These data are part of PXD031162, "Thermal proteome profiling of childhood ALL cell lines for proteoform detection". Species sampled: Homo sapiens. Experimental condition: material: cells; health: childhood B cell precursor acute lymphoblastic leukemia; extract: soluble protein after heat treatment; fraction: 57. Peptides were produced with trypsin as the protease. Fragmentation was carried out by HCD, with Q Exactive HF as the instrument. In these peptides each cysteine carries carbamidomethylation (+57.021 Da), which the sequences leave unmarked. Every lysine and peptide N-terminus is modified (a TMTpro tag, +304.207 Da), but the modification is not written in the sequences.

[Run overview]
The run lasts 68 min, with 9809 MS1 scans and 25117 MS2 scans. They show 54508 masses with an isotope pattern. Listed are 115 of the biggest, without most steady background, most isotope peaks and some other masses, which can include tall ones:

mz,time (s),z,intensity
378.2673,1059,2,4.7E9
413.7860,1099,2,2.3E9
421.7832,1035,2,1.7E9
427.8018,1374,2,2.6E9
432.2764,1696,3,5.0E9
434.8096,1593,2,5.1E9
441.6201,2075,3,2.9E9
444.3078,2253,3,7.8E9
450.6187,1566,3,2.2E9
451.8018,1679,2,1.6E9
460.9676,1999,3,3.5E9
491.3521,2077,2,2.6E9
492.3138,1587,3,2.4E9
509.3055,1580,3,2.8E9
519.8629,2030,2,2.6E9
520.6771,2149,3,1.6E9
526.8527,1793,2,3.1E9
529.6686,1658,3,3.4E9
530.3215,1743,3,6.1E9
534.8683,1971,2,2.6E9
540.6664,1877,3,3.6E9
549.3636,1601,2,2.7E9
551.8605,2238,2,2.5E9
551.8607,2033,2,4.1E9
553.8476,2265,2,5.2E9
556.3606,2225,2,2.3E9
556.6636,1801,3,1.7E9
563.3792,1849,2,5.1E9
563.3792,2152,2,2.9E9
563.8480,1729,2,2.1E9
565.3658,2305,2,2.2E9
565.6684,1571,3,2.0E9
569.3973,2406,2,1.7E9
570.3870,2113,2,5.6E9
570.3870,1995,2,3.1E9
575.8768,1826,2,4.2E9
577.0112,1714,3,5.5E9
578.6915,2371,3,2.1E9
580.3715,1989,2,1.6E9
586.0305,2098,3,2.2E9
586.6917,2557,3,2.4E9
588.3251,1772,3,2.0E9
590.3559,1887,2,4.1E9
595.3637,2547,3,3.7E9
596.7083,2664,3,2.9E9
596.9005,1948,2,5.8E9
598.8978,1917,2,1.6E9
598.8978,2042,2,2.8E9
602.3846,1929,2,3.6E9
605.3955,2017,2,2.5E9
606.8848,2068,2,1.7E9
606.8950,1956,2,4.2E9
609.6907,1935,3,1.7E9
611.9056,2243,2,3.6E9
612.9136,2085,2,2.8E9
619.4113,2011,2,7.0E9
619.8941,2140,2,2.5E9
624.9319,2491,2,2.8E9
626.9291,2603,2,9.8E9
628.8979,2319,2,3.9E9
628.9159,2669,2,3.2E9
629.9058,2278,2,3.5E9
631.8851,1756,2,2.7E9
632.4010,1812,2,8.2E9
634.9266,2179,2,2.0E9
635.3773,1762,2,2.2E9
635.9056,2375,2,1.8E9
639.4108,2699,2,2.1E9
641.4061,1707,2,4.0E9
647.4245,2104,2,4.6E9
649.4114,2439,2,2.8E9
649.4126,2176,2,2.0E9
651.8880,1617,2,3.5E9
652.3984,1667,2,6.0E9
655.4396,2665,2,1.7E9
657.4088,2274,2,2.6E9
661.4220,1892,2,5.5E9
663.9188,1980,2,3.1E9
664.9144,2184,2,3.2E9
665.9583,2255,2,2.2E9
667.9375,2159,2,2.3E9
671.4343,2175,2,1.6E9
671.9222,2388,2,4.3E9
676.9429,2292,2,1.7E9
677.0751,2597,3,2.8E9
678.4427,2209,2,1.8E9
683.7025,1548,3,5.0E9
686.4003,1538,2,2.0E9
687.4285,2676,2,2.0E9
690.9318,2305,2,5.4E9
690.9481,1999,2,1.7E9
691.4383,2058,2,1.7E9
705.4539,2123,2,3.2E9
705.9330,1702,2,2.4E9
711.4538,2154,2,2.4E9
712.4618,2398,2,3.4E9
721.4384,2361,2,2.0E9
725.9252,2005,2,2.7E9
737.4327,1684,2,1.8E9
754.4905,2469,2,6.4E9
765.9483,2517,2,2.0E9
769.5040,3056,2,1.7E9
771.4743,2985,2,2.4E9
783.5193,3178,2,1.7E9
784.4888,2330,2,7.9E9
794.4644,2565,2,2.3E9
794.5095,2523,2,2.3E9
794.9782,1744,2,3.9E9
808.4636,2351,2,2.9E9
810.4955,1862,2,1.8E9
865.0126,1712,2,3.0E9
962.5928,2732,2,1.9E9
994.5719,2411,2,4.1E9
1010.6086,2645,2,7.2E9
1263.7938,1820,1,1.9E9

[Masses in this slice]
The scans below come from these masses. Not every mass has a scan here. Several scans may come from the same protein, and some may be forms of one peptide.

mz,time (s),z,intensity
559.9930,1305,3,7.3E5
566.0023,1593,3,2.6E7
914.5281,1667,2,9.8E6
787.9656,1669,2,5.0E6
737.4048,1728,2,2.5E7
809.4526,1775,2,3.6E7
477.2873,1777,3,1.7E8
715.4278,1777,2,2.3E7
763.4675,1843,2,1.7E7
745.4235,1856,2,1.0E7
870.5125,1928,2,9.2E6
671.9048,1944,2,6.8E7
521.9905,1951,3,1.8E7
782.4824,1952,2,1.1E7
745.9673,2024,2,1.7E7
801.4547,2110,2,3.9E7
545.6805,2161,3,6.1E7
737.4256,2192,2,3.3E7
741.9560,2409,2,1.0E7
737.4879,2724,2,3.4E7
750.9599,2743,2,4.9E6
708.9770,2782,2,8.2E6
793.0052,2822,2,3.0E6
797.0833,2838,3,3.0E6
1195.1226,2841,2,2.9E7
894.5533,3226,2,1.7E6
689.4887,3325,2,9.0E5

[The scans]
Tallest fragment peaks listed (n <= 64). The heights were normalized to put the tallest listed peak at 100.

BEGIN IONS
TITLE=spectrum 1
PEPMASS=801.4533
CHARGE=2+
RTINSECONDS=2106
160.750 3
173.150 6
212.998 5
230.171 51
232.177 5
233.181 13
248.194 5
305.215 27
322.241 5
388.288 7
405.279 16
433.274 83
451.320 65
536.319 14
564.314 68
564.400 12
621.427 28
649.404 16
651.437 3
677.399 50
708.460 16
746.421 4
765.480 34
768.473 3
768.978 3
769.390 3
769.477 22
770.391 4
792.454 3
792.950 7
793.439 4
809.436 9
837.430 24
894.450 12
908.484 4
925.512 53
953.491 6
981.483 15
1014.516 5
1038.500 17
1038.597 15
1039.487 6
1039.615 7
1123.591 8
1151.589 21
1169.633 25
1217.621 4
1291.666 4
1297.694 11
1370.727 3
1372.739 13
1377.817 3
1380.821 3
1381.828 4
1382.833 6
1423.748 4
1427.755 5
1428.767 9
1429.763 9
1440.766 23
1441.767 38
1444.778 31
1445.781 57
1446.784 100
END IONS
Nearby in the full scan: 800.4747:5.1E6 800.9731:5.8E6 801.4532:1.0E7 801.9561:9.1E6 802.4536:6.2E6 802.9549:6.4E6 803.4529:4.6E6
Interpreted peaks: 305.215 is whole tag; 405.279 is a1; 433.274 is b1; 451.320 is y1; 536.319 is a2; 564.314 is b2; 564.400 is y2; 621.427 is y3; 649.404 is a3; 677.399 is b3; 708.460 is y4; 765.480 is y5; 792.454 is prec-H2O^2; 792.950 is prec-H2O^2 iso1; 809.436 is a4; 837.430 is b4; 894.450 is b5; 908.484 is y6-NH3; 925.512 is y6; 953.491 is a6; 981.483 is b6; 1038.500 is b7; 1038.597 is y7; 1123.591 is a8; 1151.589 is b8; 1169.633 is y8
Hits: {"QMICGSGLK": 0.99}
Protein: Acetyl-CoA acetyltransferase, cytosolic (ACAT2, Q9BWD1)

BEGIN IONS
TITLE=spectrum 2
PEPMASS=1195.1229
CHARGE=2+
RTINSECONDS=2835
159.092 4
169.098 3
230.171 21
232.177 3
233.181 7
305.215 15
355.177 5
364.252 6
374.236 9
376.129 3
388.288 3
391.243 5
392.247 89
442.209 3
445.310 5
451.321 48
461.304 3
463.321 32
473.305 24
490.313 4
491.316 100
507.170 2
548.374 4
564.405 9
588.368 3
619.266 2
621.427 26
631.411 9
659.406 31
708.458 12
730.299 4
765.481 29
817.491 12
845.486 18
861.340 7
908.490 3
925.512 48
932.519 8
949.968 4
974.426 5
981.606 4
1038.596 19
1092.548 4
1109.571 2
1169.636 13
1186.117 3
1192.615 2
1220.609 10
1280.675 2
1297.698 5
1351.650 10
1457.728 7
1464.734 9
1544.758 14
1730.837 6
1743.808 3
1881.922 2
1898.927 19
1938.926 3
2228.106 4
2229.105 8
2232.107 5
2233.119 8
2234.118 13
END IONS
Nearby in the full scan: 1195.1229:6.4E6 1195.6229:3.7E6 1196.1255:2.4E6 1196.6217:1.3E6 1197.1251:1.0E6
Compared with scan 1, this peptide measures about 787.34 Da heavier. The peaks in common include that scan's y1, y2, y3, y4, y5, y6, y7 and y8. Moved by the same mass: that scan's b1 to 1220.609 (b8 here), b2 to 1351.650 (b9 here), b3 to 1464.734 (b10 here), b8 to 1938.926 (b15 here).
Interpreted peaks: 159.092 is W immonium; 169.098 is int. PA; 305.215 is whole tag; 355.177 is int. PAW; 364.252 is a1; 376.129 is int. SCQ; 392.247 is b1; 442.209 is int. PAWS; 451.321 is y1; 463.321 is a2; 473.305 is b2-H2O; 491.316 is b2; 507.170 is int. SCQM; 564.405 is y2; 588.368 is b3; 621.427 is y3; 631.411 is a4; 659.406 is b4; 708.458 is y4; 730.299 is int. PAWSCQ; 765.481 is y5; 817.491 is a5; 845.486 is b5; 908.490 is y6-NH3; 925.512 is y6; 932.519 is b6; 949.968 is y14^2; 1038.596 is y7; 1092.548 is b7; 1169.636 is y8; 1186.117 is prec-H2O^2; 1192.615 is a8; 1220.609 is b8; 1280.675 is y9-NH3; 1297.698 is y9; 1351.650 is b9; 1457.728 is y10; 1464.734 is b10; 1544.758 is y11; 1730.837 is y12; 1898.927 is y14; 1938.926 is b15
Hits: {"SVPAWSCQMICGSGLK": 0.99}
Protein: Acetyl-CoA acetyltransferase, cytosolic (ACAT2, Q9BWD1)

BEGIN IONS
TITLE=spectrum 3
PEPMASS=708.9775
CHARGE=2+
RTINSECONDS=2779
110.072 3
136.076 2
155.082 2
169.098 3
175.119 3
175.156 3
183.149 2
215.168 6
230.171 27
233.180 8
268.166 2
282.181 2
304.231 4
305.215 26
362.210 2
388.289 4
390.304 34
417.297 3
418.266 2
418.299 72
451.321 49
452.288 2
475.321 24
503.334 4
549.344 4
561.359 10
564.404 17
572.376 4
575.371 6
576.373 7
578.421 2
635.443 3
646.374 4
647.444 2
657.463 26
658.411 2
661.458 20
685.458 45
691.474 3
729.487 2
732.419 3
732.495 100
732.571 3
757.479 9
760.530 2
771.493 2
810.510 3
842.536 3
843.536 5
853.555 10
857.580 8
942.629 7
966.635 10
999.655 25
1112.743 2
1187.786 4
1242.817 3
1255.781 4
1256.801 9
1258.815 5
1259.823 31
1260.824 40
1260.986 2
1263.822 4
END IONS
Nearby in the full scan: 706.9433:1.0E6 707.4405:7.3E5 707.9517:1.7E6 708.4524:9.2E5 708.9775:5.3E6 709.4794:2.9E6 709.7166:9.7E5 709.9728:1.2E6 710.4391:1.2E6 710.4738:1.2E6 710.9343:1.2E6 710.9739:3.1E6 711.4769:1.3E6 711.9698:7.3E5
Interpreted peaks: 155.082 is int. GP; 169.098 is int. PA; 268.166 is int. GPI; 282.181 is int. IPA; 305.215 is whole tag; 390.304 is a1; 418.299 is b1; 451.321 is y1; 475.321 is b2; 564.404 is y2; 572.376 is b3; 635.443 is y3; 657.463 is a4; 685.458 is b4; 732.495 is y4; 853.555 is b6; 942.629 is y6; 966.635 is b7; 999.655 is y7
Hits: {"IGPIPAIK": 0.99}
Protein: Acetyl-CoA acetyltransferase, cytosolic (ACAT2, Q9BWD1)

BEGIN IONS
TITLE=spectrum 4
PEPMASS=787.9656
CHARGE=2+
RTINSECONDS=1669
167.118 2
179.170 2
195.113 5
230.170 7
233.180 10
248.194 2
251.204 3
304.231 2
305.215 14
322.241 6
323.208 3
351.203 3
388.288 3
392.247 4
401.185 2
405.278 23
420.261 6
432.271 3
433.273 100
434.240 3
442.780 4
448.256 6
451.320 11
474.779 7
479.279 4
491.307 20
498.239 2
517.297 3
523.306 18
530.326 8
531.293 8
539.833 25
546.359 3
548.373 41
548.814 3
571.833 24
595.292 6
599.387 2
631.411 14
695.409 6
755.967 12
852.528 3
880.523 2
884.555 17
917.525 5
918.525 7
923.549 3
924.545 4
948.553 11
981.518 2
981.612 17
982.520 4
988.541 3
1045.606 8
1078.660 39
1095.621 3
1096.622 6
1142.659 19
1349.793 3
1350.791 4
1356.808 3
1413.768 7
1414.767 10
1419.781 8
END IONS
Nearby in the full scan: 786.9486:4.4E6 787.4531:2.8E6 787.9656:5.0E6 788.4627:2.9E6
Interpreted peaks: 167.118 is int. PP-CO; 195.113 is int. PP; 305.215 is whole tag; 351.203 is int. PPGV; 401.185 is int. PGVM(ox); 405.278 is a1; 433.273 is b1; 442.780 is y6-CH4SO^2; 448.256 is int. PPPGV; 451.320 is y1; 474.779 is y6^2; 491.307 is y7-CH4SO^2; 498.239 is int. PPGVM(ox); 523.306 is y7^2; 530.326 is b2; 539.833 is y8-CH4SO^2; 548.373 is y2; 571.833 is y8^2; 595.292 is int. PPPGVM(ox); 599.387 is a3; 631.411 is y3-CH4SO; 695.409 is y3; 755.967 is prec-CH4SO^2; 852.528 is a6; 880.523 is b6; 884.555 is y6-CH4SO; 948.553 is y6; 981.612 is y7-CH4SO; 1045.606 is y7; 1078.660 is y8-CH4SO; 1142.659 is y8
Hits: {"QPPPGVM(ox)PK": 0.99}
Protein: CCR4-NOT transcription complex subunit 1 (CNOT1, A5YKK6)

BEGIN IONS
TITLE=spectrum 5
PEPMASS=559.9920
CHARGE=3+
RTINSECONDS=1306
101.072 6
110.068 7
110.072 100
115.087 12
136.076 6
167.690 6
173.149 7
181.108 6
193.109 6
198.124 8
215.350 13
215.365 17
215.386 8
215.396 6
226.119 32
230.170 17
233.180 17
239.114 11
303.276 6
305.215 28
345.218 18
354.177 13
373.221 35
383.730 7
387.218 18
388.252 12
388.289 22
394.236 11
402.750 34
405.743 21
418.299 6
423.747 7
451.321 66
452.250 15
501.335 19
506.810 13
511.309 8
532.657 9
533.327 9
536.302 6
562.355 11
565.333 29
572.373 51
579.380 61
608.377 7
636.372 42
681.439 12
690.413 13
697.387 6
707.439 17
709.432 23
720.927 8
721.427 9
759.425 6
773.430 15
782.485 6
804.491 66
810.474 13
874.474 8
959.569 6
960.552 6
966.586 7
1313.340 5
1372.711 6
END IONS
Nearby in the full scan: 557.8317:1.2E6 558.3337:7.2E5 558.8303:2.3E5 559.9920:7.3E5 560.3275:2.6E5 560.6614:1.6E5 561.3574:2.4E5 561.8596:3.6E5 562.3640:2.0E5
Interpreted peaks: 101.072 is Q immonium; 110.072 is H immonium; 198.124 is int. PQ-CO; 226.119 is int. PQ; 239.114 is int. HT; 305.215 is whole tag; 354.177 is int. PQQ; 387.218 is b4^2; 394.236 is y4-NH3^2; 402.750 is y4^2; 451.321 is y1; 452.250 is b1; 501.335 is b2-CH4SO; 562.355 is y2-NH3; 565.333 is b2; 572.373 is b3-CH4SO; 579.380 is y2; 608.377 is a3; 636.372 is b3; 690.413 is y3-NH3; 707.439 is y3; 709.432 is b4-CH4SO; 773.430 is b4; 804.491 is y4; 874.474 is b5
Hits: {"M(ox)LAHTPQQK": 0.98}
Protein: CCR4-NOT transcription complex subunit 1 (CNOT1, A5YKK6)

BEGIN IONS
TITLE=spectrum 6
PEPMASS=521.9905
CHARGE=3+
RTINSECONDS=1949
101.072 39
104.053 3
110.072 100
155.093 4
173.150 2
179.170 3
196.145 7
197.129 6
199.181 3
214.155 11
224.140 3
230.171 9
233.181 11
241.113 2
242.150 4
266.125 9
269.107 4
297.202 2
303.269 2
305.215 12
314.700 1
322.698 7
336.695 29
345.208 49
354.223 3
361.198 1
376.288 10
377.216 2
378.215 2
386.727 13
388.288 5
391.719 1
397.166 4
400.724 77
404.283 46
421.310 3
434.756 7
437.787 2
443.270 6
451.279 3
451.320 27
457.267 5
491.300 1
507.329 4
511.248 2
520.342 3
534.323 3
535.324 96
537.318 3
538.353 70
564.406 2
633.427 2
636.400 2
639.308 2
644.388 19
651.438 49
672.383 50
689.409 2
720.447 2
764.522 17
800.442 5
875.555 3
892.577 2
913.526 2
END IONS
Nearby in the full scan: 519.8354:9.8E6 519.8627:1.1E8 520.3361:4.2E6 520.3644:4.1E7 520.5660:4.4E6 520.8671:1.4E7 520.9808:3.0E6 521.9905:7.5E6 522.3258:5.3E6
Interpreted peaks: 101.072 is Q immonium; 104.053 is M immonium; 110.072 is H immonium; 214.155 is int. QI-CO; 241.113 is int. MH-CO; 242.150 is int. QI; 266.125 is int. HQ; 269.107 is int. MH; 305.215 is whole tag; 336.695 is b3^2; 376.288 is a1; 391.719 is b4-H2O^2; 397.166 is int. MHQ; 400.724 is b4^2; 404.283 is b1; 437.787 is y5-H2O^2; 451.320 is y1; 457.267 is b5^2; 507.329 is a2; 520.342 is y2-H2O; 535.324 is b2; 538.353 is y2; 633.427 is y3-H2O; 644.388 is a3; 651.438 is y3; 672.383 is b3; 764.522 is y4; 800.442 is b4; 875.555 is y5-NH3; 892.577 is y5; 913.526 is b5
Hits: {"VMHQIISK": 0.99}
Protein: Rho GTPase-activating protein 45 (ARHGAP45, Q92619)

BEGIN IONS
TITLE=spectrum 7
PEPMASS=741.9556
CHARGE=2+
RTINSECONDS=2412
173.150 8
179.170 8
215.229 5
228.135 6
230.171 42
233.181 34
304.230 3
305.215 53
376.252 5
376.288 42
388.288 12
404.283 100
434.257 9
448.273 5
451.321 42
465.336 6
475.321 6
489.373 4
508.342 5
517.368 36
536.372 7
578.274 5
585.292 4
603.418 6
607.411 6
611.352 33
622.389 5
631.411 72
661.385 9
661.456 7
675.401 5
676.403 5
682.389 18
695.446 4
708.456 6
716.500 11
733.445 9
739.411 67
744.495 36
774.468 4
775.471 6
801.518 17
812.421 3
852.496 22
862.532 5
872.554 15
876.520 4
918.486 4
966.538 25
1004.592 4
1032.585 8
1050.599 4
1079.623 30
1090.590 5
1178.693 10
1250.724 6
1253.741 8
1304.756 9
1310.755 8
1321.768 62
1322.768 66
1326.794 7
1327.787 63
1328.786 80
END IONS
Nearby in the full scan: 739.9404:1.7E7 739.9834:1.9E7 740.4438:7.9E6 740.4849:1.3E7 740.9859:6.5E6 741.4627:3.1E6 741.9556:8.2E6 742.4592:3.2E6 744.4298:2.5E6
Interpreted peaks: 228.135 is int. LN; 305.215 is whole tag; 376.288 is a1; 404.283 is b1; 451.321 is y1; 489.373 is a2; 517.368 is b2; 603.418 is a3; 611.352 is y2; 631.411 is b3; 682.389 is y3; 716.500 is a4; 733.445 is prec-NH3^2; 739.411 is y4; 744.495 is b4; 801.518 is b5; 852.496 is y5; 872.554 is b6; 966.538 is y6; 1004.592 is a7; 1032.585 is b7; 1079.623 is y7
Hits: {"VLNIGACK": 0.99}
Protein: Peptidyl-prolyl cis-trans isomerase D (PPID, Q08752)

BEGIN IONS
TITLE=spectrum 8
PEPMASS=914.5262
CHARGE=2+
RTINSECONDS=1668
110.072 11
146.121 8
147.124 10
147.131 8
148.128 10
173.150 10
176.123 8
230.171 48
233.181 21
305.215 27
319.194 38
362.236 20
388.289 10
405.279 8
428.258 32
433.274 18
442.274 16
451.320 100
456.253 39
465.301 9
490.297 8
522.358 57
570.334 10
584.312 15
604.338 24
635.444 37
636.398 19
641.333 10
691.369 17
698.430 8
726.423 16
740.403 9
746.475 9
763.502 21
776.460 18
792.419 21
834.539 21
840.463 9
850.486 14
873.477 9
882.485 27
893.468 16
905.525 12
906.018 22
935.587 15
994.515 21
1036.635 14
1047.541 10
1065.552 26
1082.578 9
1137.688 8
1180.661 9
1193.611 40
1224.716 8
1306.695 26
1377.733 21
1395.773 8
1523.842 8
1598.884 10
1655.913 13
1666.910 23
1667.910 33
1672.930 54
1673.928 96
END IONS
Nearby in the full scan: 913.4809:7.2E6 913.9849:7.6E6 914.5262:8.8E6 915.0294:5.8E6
Interpreted peaks: 305.215 is whole tag; 362.236 is b1; 405.279 is a2; 433.274 is b2; 451.320 is y1; 490.297 is b3; 522.358 is y2; 604.338 is b4; 635.444 is y3; 691.369 is b5; 746.475 is y4-NH3; 763.502 is y4; 792.419 is b6; 834.539 is y5; 893.468 is b7; 905.525 is prec-H2O^2; 906.018 is prec-NH3^2; 935.587 is y6; 994.515 is b8; 1036.635 is y7; 1047.541 is b9-H2O; 1065.552 is b9; 1137.688 is y8; 1193.611 is b10; 1224.716 is y9; 1306.695 is b11; 1377.733 is b12; 1395.773 is y11
Hits: {"GAGNSTTTAQLAK": 0.99}
Protein: Glycerophosphocholine phosphodiesterase GPCPD1 (GPCPD1, Q9NPB8)

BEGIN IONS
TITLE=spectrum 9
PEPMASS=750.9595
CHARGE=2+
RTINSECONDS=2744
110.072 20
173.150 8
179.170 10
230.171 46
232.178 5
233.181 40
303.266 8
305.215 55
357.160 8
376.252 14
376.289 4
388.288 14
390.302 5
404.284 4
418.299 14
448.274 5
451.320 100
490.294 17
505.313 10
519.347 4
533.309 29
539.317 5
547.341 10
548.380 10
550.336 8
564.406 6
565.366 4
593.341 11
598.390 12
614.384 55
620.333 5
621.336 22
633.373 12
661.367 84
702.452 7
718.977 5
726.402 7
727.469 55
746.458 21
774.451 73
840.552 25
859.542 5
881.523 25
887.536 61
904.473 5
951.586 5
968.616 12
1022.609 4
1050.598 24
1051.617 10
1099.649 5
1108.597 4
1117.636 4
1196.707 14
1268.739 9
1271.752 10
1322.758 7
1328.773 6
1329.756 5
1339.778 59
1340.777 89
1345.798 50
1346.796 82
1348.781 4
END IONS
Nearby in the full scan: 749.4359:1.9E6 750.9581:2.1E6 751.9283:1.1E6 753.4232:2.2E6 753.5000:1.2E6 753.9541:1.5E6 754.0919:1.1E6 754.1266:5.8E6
Interpreted peaks: 305.215 is whole tag; 451.320 is y1; 505.313 is a2; 533.309 is b2; 614.384 is y2; 633.373 is a3; 661.367 is b3; 727.469 is y3; 746.458 is a4; 774.451 is b4; 840.552 is y4; 859.542 is a5; 887.536 is b5; 951.586 is y5-NH3; 968.616 is y5; 1022.609 is a6; 1050.598 is b6; 1099.649 is y6
Hits: {"PMQILYK": 0.99}
Protein: CCR4-NOT transcription complex subunit 1 (CNOT1, A5YKK6)

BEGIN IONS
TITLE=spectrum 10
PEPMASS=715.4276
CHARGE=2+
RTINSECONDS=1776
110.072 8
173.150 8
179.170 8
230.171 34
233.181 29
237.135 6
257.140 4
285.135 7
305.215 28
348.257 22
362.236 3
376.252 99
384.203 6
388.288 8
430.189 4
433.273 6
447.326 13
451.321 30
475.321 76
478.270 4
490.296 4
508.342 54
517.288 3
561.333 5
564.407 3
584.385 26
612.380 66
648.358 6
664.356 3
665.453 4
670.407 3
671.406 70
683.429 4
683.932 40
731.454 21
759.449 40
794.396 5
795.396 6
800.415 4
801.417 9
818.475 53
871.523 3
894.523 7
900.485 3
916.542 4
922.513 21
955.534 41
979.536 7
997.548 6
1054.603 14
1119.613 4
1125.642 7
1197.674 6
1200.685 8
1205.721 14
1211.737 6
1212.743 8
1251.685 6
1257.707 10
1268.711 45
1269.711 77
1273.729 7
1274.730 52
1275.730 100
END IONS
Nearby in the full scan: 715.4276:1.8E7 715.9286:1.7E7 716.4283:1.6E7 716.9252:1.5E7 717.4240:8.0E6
Interpreted peaks: 110.072 is H immonium; 237.135 is int. VH; 257.140 is int. HF-CO; 285.135 is int. HF; 305.215 is whole tag; 348.257 is a1; 376.252 is b1; 384.203 is int. VHF; 447.326 is a2; 451.321 is y1; 475.321 is b2; 478.270 is y5^2; 508.342 is y2; 584.385 is a3; 612.380 is b3; 671.406 is y3; 731.454 is a4; 759.449 is b4; 818.475 is y4; 894.523 is a5; 922.513 is b5; 955.534 is y5; 979.536 is b6; 1054.603 is y6
Hits: {"AVHFYGK": 0.99}
Protein: Small glutamine-rich tetratricopeptide repeat-containing protein alpha (SGTA, O43765)

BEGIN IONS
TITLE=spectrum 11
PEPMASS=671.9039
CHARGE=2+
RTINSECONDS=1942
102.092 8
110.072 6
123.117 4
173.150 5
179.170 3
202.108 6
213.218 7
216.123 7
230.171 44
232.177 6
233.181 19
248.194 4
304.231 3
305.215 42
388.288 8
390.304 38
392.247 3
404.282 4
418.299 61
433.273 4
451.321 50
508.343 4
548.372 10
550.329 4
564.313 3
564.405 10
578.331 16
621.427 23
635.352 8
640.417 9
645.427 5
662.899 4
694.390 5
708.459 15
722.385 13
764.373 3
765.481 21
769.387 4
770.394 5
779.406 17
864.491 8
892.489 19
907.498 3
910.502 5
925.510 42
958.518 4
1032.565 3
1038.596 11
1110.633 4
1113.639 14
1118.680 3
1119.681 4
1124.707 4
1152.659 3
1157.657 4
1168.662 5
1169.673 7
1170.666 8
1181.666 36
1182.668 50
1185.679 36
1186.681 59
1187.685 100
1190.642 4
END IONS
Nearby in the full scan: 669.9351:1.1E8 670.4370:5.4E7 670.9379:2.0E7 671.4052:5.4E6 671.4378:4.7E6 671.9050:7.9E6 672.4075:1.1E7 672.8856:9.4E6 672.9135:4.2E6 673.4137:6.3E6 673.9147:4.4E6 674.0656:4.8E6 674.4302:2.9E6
Relative to scan 1, the neutral mass is about 259.10 Da lighter. Shared peaks include that scan's y1, y2, y3, y4, y5 and y6. Shifted by that mass: that scan's b3 to 418.299 (b1 here), b4 to 578.331 (b2 here), b5 to 635.352 (b3 here), b6 to 722.385 (b4 here), b7 to 779.406 (b5 here).
Interpreted peaks: 305.215 is whole tag; 390.304 is a1; 418.299 is b1; 451.321 is y1; 564.405 is y2; 578.331 is b2; 621.427 is y3; 635.352 is b3; 662.899 is prec-H2O^2; 694.390 is a4; 708.459 is y4; 722.385 is b4; 765.481 is y5; 779.406 is b5; 864.491 is a6; 892.489 is b6; 907.498 is y6-H2O; 925.510 is y6
Hits: {"ICGSGLK": 0.99}
Protein: Acetyl-CoA acetyltransferase, cytosolic (ACAT2, Q9BWD1)

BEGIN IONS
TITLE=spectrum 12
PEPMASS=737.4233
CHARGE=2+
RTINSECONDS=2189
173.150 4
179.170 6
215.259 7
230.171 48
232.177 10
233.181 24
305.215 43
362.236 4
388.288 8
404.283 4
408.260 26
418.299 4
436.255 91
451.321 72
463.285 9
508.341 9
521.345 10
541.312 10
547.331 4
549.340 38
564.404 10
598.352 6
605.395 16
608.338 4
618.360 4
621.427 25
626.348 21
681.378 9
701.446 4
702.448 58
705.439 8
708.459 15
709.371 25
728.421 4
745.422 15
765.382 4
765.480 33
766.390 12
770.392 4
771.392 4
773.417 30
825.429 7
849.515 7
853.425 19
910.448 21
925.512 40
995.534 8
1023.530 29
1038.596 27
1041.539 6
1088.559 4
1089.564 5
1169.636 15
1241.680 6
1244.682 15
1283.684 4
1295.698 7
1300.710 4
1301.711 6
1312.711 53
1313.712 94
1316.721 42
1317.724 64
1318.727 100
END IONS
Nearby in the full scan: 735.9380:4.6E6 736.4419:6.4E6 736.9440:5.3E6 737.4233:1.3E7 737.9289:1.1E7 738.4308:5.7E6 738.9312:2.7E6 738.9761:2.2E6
Against scan 1, the neutral mass is about 128.06 Da lighter. The peaks in common include scan 1's y1, y2, y3, y4, y5, y6 and y7. Shifted by that mass: that scan's b2 to 436.255 (b1 here), b3 to 549.340 (b2 here), b4 to 709.371 (b3 here), b5 to 766.390 (b4 here), b6 to 853.425 (b5 here).
Interpreted peaks: 305.215 is whole tag; 408.260 is a1; 436.255 is b1; 451.321 is y1; 521.345 is a2; 549.340 is b2; 564.404 is y2; 621.427 is y3; 681.378 is a3; 708.459 is y4; 709.371 is b3; 728.421 is prec-H2O^2; 765.480 is y5; 766.390 is b4; 825.429 is a5; 853.425 is b5; 910.448 is b6; 925.512 is y6; 995.534 is a7; 1023.530 is b7; 1038.596 is y7
Hits: {"MICGSGLK": 0.99}
Protein: Acetyl-CoA acetyltransferase, cytosolic (ACAT2, Q9BWD1)

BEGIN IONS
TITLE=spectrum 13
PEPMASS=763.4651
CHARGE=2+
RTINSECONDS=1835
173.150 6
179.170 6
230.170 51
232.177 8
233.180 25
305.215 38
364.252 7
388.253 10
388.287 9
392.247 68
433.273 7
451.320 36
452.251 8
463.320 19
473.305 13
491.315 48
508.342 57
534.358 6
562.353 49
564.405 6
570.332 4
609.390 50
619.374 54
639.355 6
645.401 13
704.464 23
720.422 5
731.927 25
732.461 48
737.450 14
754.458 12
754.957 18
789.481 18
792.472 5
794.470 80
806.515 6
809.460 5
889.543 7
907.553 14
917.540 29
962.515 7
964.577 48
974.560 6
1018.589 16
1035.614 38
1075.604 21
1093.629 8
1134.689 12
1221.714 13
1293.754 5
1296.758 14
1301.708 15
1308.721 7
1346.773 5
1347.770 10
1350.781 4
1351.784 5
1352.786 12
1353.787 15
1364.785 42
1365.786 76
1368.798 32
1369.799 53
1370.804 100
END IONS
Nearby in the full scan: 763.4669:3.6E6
Interpreted peaks: 305.215 is whole tag; 364.252 is a1; 392.247 is b1; 451.320 is y1; 463.320 is a2; 473.305 is b2-H2O; 491.315 is b2; 508.342 is y2; 534.358 is a3; 562.353 is b3; 609.390 is y3; 619.374 is b4; 704.464 is a5; 720.422 is y4-NH3; 732.461 is b5; 737.450 is y4; 754.458 is prec-H2O^2; 754.957 is prec-NH3^2; 789.481 is b6; 794.470 is y5; 889.543 is y6-H2O; 907.553 is y6; 917.540 is b7; 964.577 is y7; 1018.589 is b8; 1035.614 is y8; 1075.604 is b9; 1134.689 is y9
Hits: {"SVAGIGQTGK": 0.99}
Protein: Scavenger receptor class B member 1 (SCARB1, Q8WTV0)

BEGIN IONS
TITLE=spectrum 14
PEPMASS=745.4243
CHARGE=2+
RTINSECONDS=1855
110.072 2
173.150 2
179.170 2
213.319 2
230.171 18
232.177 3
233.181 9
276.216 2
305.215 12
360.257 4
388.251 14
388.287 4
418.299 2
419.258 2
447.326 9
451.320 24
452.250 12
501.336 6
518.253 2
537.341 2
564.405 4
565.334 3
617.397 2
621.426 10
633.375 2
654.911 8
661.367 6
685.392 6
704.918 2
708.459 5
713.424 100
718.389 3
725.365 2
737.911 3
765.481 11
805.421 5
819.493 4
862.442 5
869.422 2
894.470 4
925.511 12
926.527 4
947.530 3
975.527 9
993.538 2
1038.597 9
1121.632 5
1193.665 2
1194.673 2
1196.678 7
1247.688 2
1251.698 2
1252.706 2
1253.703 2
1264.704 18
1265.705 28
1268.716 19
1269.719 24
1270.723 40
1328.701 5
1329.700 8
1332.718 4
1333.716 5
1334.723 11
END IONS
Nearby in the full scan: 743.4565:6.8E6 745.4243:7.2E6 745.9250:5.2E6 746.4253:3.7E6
Compared with scan 12, the neutral mass is about 16.00 Da heavier. Recurring here: that scan's y1, y2, y3, y4, y5, y6 and y7. Moved by the same mass: that scan's b1 to 452.250, b2 to 565.334, b3 to 725.365, b5 to 869.422.
Interpreted peaks: 305.215 is whole tag; 451.320 is y1; 452.250 is b1; 501.336 is b2-CH4SO; 537.341 is a2; 564.405 is y2; 565.334 is b2; 621.426 is y3; 661.367 is b3-CH4SO; 708.459 is y4; 713.424 is prec-CH4SO^2; 718.389 is b4-CH4SO; 725.365 is b3; 765.481 is y5; 805.421 is b5-CH4SO; 862.442 is b6-CH4SO; 869.422 is b5; 925.511 is y6; 975.527 is b7-CH4SO; 1038.597 is y7
Hits: {"M(ox)ICGSGLK": 0.99}
Protein: Acetyl-CoA acetyltransferase, cytosolic (ACAT2, Q9BWD1)

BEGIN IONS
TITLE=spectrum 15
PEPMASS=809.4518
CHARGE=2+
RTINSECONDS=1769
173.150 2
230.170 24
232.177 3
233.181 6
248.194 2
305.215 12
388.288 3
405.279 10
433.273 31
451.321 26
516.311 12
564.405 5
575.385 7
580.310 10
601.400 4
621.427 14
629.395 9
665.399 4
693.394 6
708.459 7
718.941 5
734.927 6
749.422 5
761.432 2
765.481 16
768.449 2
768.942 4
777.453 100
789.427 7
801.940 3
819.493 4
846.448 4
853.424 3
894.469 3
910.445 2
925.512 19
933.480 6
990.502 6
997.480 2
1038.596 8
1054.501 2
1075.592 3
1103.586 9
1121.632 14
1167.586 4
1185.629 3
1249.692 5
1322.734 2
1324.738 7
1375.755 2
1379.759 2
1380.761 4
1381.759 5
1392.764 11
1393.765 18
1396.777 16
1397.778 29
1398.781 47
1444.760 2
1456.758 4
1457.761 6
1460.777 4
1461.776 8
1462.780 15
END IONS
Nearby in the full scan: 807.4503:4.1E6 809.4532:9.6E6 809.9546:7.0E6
Against scan 1, the neutral mass is about 16.00 Da heavier. Shared peaks include that scan's b1, y1, y2, y3, y4, y5, y6 and y7. Moved by the same mass: scan 1's b2 to 580.310, b3 to 693.394, b4 to 853.424, b5 to 910.445, b6 to 997.480.
Interpreted peaks: 305.215 is whole tag; 405.279 is a1; 433.273 is b1; 451.321 is y1; 516.311 is b2-CH4SO; 564.405 is y2; 580.310 is b2; 621.427 is y3; 629.395 is b3-CH4SO; 665.399 is a3; 693.394 is b3; 708.459 is y4; 765.481 is y5; 777.453 is prec-CH4SO^2; 789.427 is b4-CH4SO; 846.448 is b5-CH4SO; 853.424 is b4; 910.445 is b5; 925.512 is y6; 933.480 is b6-CH4SO; 990.502 is b7-CH4SO; 997.480 is b6; 1038.596 is y7; 1054.501 is b7; 1103.586 is b8-CH4SO; 1121.632 is y8-CH4SO; 1167.586 is b8; 1185.629 is y8
Hits: {"QM(ox)ICGSGLK": 0.99}
Protein: Acetyl-CoA acetyltransferase, cytosolic (ACAT2, Q9BWD1)

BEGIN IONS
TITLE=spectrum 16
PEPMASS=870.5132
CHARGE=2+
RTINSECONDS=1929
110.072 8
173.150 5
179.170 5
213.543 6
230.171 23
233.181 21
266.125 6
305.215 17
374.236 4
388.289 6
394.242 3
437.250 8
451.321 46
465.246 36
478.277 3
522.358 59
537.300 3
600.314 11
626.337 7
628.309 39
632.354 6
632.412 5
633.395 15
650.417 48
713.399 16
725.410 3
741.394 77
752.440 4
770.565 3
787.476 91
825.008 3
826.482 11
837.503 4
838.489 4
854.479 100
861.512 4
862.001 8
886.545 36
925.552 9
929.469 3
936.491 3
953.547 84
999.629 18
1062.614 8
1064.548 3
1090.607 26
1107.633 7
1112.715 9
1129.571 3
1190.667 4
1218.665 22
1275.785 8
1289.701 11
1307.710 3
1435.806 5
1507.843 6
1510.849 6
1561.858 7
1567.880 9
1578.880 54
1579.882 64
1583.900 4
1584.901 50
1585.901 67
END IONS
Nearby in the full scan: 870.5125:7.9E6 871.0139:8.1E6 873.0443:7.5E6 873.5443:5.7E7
Interpreted peaks: 110.072 is H immonium; 266.125 is int. HQ; 305.215 is whole tag; 394.242 is y4^2; 437.250 is a1; 451.321 is y1; 465.246 is b1; 478.277 is int. LVHQ; 522.358 is y2; 600.314 is a2; 628.309 is b2; 633.395 is y3-NH3; 650.417 is y3; 713.399 is a3; 741.394 is b3; 787.476 is y4; 826.482 is a4; 854.479 is b4; 861.512 is prec-H2O^2; 862.001 is prec-NH3^2; 886.545 is y5; 925.552 is a5; 953.547 is b5; 999.629 is y6; 1062.614 is a6; 1090.607 is b6; 1112.715 is y7; 1190.667 is a7; 1218.665 is b7; 1275.785 is y8; 1289.701 is b8
Hits: {"CYLLVHQAK": 0.99}
Protein: RNA cytosine C(5)-methyltransferase NSUN2 (NSUN2, Q08J23)

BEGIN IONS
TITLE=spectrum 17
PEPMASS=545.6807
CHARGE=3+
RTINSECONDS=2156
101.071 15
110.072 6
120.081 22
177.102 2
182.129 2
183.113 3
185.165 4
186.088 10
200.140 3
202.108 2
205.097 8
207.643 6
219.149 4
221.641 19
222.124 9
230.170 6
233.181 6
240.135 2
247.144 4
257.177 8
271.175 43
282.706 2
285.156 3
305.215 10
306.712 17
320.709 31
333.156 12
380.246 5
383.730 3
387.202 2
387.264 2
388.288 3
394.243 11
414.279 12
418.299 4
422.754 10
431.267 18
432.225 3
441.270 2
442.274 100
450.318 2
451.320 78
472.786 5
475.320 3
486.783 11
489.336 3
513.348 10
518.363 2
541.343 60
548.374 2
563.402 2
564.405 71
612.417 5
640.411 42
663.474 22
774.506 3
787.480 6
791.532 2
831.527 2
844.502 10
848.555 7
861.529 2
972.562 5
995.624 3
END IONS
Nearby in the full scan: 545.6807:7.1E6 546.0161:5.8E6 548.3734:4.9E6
Interpreted peaks: 101.071 is Q immonium; 110.072 is H immonium; 120.081 is F immonium; 177.102 is int. FG-CO; 186.088 is int. GQ; 205.097 is int. FG; 219.149 is int. VF-CO; 221.641 is b1^2; 247.144 is int. VF; 271.175 is b2^2; 282.706 is y2^2; 285.156 is int. GQV; 305.215 is whole tag; 320.709 is b3^2; 333.156 is int. FGQ; 394.243 is b4^2; 414.279 is a1; 422.754 is b5^2; 432.225 is int. VFGQ; 442.274 is b1; 451.320 is y1; 486.783 is b6^2; 513.348 is a2; 541.343 is b2; 564.405 is y2; 612.417 is a3; 640.411 is b3; 663.474 is y3; 774.506 is y4-NH3; 787.480 is b4; 791.532 is y4; 831.527 is y5-NH3; 844.502 is b5; 848.555 is y5; 972.562 is b6; 995.624 is y6
Hits: {"HVVFGQVIK": 0.99}
Protein: Peptidyl-prolyl cis-trans isomerase D (PPID, Q08752)

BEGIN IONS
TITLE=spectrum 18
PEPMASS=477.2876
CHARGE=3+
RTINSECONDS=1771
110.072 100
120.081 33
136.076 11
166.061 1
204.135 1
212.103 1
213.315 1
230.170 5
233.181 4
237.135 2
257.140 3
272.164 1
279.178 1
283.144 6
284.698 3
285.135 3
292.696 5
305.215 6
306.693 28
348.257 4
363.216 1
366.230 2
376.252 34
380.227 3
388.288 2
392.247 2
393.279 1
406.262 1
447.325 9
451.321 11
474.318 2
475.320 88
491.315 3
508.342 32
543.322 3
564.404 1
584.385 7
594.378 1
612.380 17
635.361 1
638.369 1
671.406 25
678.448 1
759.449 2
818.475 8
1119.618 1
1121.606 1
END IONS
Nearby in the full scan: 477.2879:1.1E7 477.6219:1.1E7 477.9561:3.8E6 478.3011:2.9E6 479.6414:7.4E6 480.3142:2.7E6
Same neutral mass as scan 10, at another charge and at about the same time. Shared peaks include that scan's b1, b2, b3, b4, y1, y2, y3 and y4.
Interpreted peaks: 110.072 is H immonium; 120.081 is F immonium; 136.076 is Y immonium; 237.135 is int. VH; 257.140 is int. HF-CO; 285.135 is int. HF; 305.215 is whole tag; 306.693 is b3^2; 348.257 is a1; 376.252 is b1; 380.227 is b4^2; 447.325 is a2; 451.321 is y1; 475.320 is b2; 491.315 is y2-NH3; 508.342 is y2; 584.385 is a3; 612.380 is b3; 671.406 is y3; 759.449 is b4; 818.475 is y4
Hits: {"AVHFYGK": 0.99}
Protein: Small glutamine-rich tetratricopeptide repeat-containing protein alpha (SGTA, O43765)

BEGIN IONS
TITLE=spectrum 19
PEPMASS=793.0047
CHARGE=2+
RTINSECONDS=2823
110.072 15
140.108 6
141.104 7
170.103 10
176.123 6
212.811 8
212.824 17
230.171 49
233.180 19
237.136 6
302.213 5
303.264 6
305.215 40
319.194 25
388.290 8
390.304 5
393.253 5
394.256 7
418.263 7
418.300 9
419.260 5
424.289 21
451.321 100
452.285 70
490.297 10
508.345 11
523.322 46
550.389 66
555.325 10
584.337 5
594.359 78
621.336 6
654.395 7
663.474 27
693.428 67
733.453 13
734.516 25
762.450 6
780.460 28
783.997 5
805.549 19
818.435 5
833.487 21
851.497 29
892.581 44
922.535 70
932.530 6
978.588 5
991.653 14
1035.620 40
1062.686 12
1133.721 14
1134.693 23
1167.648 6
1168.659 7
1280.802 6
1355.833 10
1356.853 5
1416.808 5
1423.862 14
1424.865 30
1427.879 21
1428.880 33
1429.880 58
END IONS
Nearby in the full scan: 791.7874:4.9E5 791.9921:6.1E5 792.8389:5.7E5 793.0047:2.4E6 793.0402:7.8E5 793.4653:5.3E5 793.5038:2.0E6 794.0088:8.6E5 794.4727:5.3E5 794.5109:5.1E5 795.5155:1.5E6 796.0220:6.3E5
Interpreted peaks: 305.215 is whole tag; 424.289 is a1; 451.321 is y1; 452.285 is b1; 523.322 is b2; 550.389 is y2; 594.359 is b3; 663.474 is y3; 693.428 is b4; 734.516 is y4; 762.450 is b5-H2O; 780.460 is b5; 783.997 is prec-H2O^2; 805.549 is y5; 833.487 is b6-H2O; 851.497 is b6; 892.581 is y6; 922.535 is b7; 991.653 is y7; 1035.620 is b8; 1062.686 is y8; 1133.721 is y9; 1134.693 is b9
Hits: {"FAAVSAAIVK": 0.99}
Protein: Acetyl-CoA acetyltransferase, cytosolic (ACAT2, Q9BWD1)

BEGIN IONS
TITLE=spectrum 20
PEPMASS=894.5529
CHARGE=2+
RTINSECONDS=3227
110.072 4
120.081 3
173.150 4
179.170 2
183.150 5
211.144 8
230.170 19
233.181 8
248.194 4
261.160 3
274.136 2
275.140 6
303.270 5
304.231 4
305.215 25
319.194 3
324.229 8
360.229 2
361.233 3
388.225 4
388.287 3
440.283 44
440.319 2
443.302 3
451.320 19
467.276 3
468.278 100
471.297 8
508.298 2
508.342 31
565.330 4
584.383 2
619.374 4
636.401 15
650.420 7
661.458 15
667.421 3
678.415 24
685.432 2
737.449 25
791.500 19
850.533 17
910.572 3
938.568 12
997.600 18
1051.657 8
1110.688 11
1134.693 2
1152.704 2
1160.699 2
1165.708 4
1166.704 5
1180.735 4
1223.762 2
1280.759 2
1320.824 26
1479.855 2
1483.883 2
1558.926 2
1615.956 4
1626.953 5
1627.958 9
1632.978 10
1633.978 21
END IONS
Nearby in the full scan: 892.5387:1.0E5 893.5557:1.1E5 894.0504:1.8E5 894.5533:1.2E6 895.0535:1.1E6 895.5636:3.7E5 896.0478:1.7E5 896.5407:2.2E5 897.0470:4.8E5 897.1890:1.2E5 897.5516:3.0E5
Interpreted peaks: 120.081 is F immonium; 183.150 is int. PI-CO; 211.144 is int. PI; 261.160 is int. LF; 305.215 is whole tag; 324.229 is int. PIL; 440.283 is a1; 451.320 is y1; 468.278 is b1; 471.297 is int. PILF; 508.342 is y2; 565.330 is b2; 584.383 is int. PILFL; 619.374 is y3-NH3; 636.401 is y3; 650.420 is a3; 678.415 is b3; 685.432 is int. PILFLT; 737.449 is y4; 791.500 is b4; 850.533 is y5; 910.572 is a5; 938.568 is b5; 997.600 is y6; 1051.657 is b6; 1110.688 is y7; 1134.693 is b7-H2O; 1152.704 is b7; 1223.762 is y8; 1280.759 is b8; 1320.824 is y9
Hits: {"YPILFLTQGK": 0.99}
Protein: Glycerophosphocholine phosphodiesterase GPCPD1 (GPCPD1, Q9NPB8)

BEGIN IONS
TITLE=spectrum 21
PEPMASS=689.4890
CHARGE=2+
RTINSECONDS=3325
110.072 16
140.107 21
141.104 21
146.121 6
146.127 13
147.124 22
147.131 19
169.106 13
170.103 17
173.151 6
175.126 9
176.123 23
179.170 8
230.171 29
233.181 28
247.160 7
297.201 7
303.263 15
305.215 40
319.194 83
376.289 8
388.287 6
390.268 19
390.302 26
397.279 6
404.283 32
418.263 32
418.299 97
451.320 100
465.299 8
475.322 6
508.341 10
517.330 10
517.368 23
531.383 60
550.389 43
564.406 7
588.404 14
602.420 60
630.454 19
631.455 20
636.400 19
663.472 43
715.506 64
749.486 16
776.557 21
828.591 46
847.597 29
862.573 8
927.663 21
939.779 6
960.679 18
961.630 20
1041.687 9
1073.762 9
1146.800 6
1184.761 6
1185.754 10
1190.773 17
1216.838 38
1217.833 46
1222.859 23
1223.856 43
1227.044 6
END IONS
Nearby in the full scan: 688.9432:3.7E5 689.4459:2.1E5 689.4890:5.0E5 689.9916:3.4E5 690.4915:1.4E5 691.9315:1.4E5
Interpreted peaks: 305.215 is whole tag; 390.302 is a1; 397.279 is int. ALLV; 418.299 is b1; 451.320 is y1; 531.383 is b2; 550.389 is y2; 602.420 is b3; 663.472 is y3; 715.506 is b4; 776.557 is y4; 828.591 is b5; 847.597 is y5; 927.663 is b6; 960.679 is y6
Hits: {"LIALLVK": 0.98}
Protein: CCR4-NOT transcription complex subunit 1 (CNOT1, A5YKK6)

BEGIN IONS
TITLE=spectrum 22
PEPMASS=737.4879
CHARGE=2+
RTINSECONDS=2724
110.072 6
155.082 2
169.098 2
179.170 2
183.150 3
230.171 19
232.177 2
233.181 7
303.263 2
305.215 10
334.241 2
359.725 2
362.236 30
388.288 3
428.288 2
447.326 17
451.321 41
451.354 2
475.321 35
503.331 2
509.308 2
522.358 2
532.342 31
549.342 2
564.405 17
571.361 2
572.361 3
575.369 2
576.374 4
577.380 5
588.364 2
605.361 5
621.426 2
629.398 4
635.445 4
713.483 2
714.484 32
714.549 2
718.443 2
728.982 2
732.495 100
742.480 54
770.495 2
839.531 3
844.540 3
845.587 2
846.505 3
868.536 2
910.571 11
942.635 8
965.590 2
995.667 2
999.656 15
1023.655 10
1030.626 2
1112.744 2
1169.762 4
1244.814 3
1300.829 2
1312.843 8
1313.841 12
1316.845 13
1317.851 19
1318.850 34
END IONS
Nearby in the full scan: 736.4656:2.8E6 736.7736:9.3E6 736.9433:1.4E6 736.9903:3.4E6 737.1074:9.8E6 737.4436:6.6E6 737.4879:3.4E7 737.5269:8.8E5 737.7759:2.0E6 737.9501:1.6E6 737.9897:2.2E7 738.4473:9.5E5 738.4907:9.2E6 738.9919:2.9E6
Compared with scan 3, this peptide measures about 57.02 Da heavier. The peaks in common include scan 3's y1, y2, y3, y4, y6 and y7. Shifted by that mass: scan 3's b1 to 475.321 (b2 here), b2 to 532.342 (b3 here), b3 to 629.398 (b4 here), b4 to 742.480 (b5 here), b6 to 910.571 (b7 here).
Interpreted peaks: 155.082 is int. GP; 169.098 is int. PA; 305.215 is whole tag; 334.241 is a1; 362.236 is b1; 447.326 is a2; 451.321 is y1; 475.321 is b2; 532.342 is b3; 564.405 is y2; 629.398 is b4; 635.445 is y3; 714.484 is y4-H2O; 732.495 is y4; 742.480 is b5; 839.531 is b6; 845.587 is y5; 910.571 is b7; 942.635 is y6; 999.656 is y7; 1023.655 is b8; 1112.744 is y8
Hits: {"GIGPIPAIK": 0.99}
Protein: Acetyl-CoA acetyltransferase, cytosolic (ACAT2, Q9BWD1)

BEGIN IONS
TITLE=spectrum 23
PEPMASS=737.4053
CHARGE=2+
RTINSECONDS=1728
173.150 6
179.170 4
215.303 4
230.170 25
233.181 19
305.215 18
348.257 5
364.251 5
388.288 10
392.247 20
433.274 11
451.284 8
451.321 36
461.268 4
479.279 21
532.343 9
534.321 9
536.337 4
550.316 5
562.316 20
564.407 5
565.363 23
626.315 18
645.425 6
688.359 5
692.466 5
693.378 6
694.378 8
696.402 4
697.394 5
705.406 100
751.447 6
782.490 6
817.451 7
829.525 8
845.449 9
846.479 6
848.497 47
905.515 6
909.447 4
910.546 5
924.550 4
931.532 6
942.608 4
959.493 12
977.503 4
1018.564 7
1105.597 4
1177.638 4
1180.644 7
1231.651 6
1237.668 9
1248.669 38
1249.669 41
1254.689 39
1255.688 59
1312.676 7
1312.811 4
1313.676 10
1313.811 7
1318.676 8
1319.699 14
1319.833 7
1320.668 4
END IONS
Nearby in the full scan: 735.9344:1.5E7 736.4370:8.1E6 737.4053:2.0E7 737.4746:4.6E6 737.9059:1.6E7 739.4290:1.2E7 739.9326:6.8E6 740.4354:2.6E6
Interpreted peaks: 305.215 is whole tag; 364.251 is a1; 392.247 is b1; 451.284 is a2; 451.321 is y1; 461.268 is b2-H2O; 479.279 is b2; 562.316 is b3-CH4SO; 565.363 is y2; 626.315 is b3; 705.406 is prec-CH4SO^2; 751.447 is y3; 845.449 is b5-CH4SO; 848.497 is y4; 909.447 is b5; 931.532 is y5-CH4SO; 959.493 is b6-CH4SO; 1018.564 is y6-CH4SO
Hits: {"SSM(ox)PWNK": 0.99}
Protein: RNA cytosine C(5)-methyltransferase NSUN2 (NSUN2, Q08J23)

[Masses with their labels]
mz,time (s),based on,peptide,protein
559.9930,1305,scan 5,M(ox)LAHTPQQK,CNOT1
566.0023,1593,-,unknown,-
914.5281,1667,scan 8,GAGNSTTTAQLAK,GPCPD1
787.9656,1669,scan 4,QPPPGVM(ox)PK,CNOT1
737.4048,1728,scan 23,SSM(ox)PWNK,NSUN2
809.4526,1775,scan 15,QM(ox)ICGSGLK,ACAT2
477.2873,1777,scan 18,AVHFYGK,SGTA
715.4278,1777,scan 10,AVHFYGK,SGTA
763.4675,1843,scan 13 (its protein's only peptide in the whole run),SVAGIGQTGK,SCARB1 (rests on one peptide)
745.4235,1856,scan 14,M(ox)ICGSGLK,ACAT2
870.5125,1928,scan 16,CYLLVHQAK,NSUN2
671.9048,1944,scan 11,ICGSGLK,ACAT2
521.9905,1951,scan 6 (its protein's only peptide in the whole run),VMHQIISK,ARHGAP45 (rests on one peptide)
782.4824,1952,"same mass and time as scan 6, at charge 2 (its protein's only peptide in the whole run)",VMHQIISK,ARHGAP45 (rests on one peptide)
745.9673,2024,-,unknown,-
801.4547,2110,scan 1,QMICGSGLK,ACAT2
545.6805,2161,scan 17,HVVFGQVIK,PPID
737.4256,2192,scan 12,MICGSGLK,ACAT2
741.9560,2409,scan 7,VLNIGACK,PPID
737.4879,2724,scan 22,GIGPIPAIK,ACAT2
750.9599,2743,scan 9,PMQILYK,CNOT1
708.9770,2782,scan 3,IGPIPAIK,ACAT2
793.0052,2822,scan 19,FAAVSAAIVK,ACAT2
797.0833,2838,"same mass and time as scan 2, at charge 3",SVPAWSCQMICGSGLK,ACAT2
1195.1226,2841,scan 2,SVPAWSCQMICGSGLK,ACAT2
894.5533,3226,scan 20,YPILFLTQGK,GPCPD1
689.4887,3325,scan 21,LIALLVK,CNOT1

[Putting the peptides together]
- Scans 1, 2, 3, 11, 12, 14, 15, 19 and 22: 7 peptides of Acetyl-CoA acetyltransferase, cytosolic (ACAT2, Q9BWD1). These scans cover residues 82-97, 294-302 and 324-333 of its 397 residues.
- Scans 4, 5, 9 and 21: 4 peptides of CCR4-NOT transcription complex subunit 1 (CNOT1, A5YKK6). These scans cover residues 686-694, 1942-1948, 2051-2059 and 2087-2093 of its 2376 residues.
- Scans 7 and 17: 2 peptides of Peptidyl-prolyl cis-trans isomerase D (PPID, Q08752). These scans cover residues 146-154 and 276-283 of its 370 residues.
- Scans 8 and 20: 2 peptides of Glycerophosphocholine phosphodiesterase GPCPD1 (GPCPD1, Q9NPB8). These scans cover residues 325-337 and 519-528 of its 672 residues.
- Scans 16 and 23: 2 peptides of RNA cytosine C(5)-methyltransferase NSUN2 (NSUN2, Q08J23). These scans cover residues 221-229 and 431-437 of its 767 residues.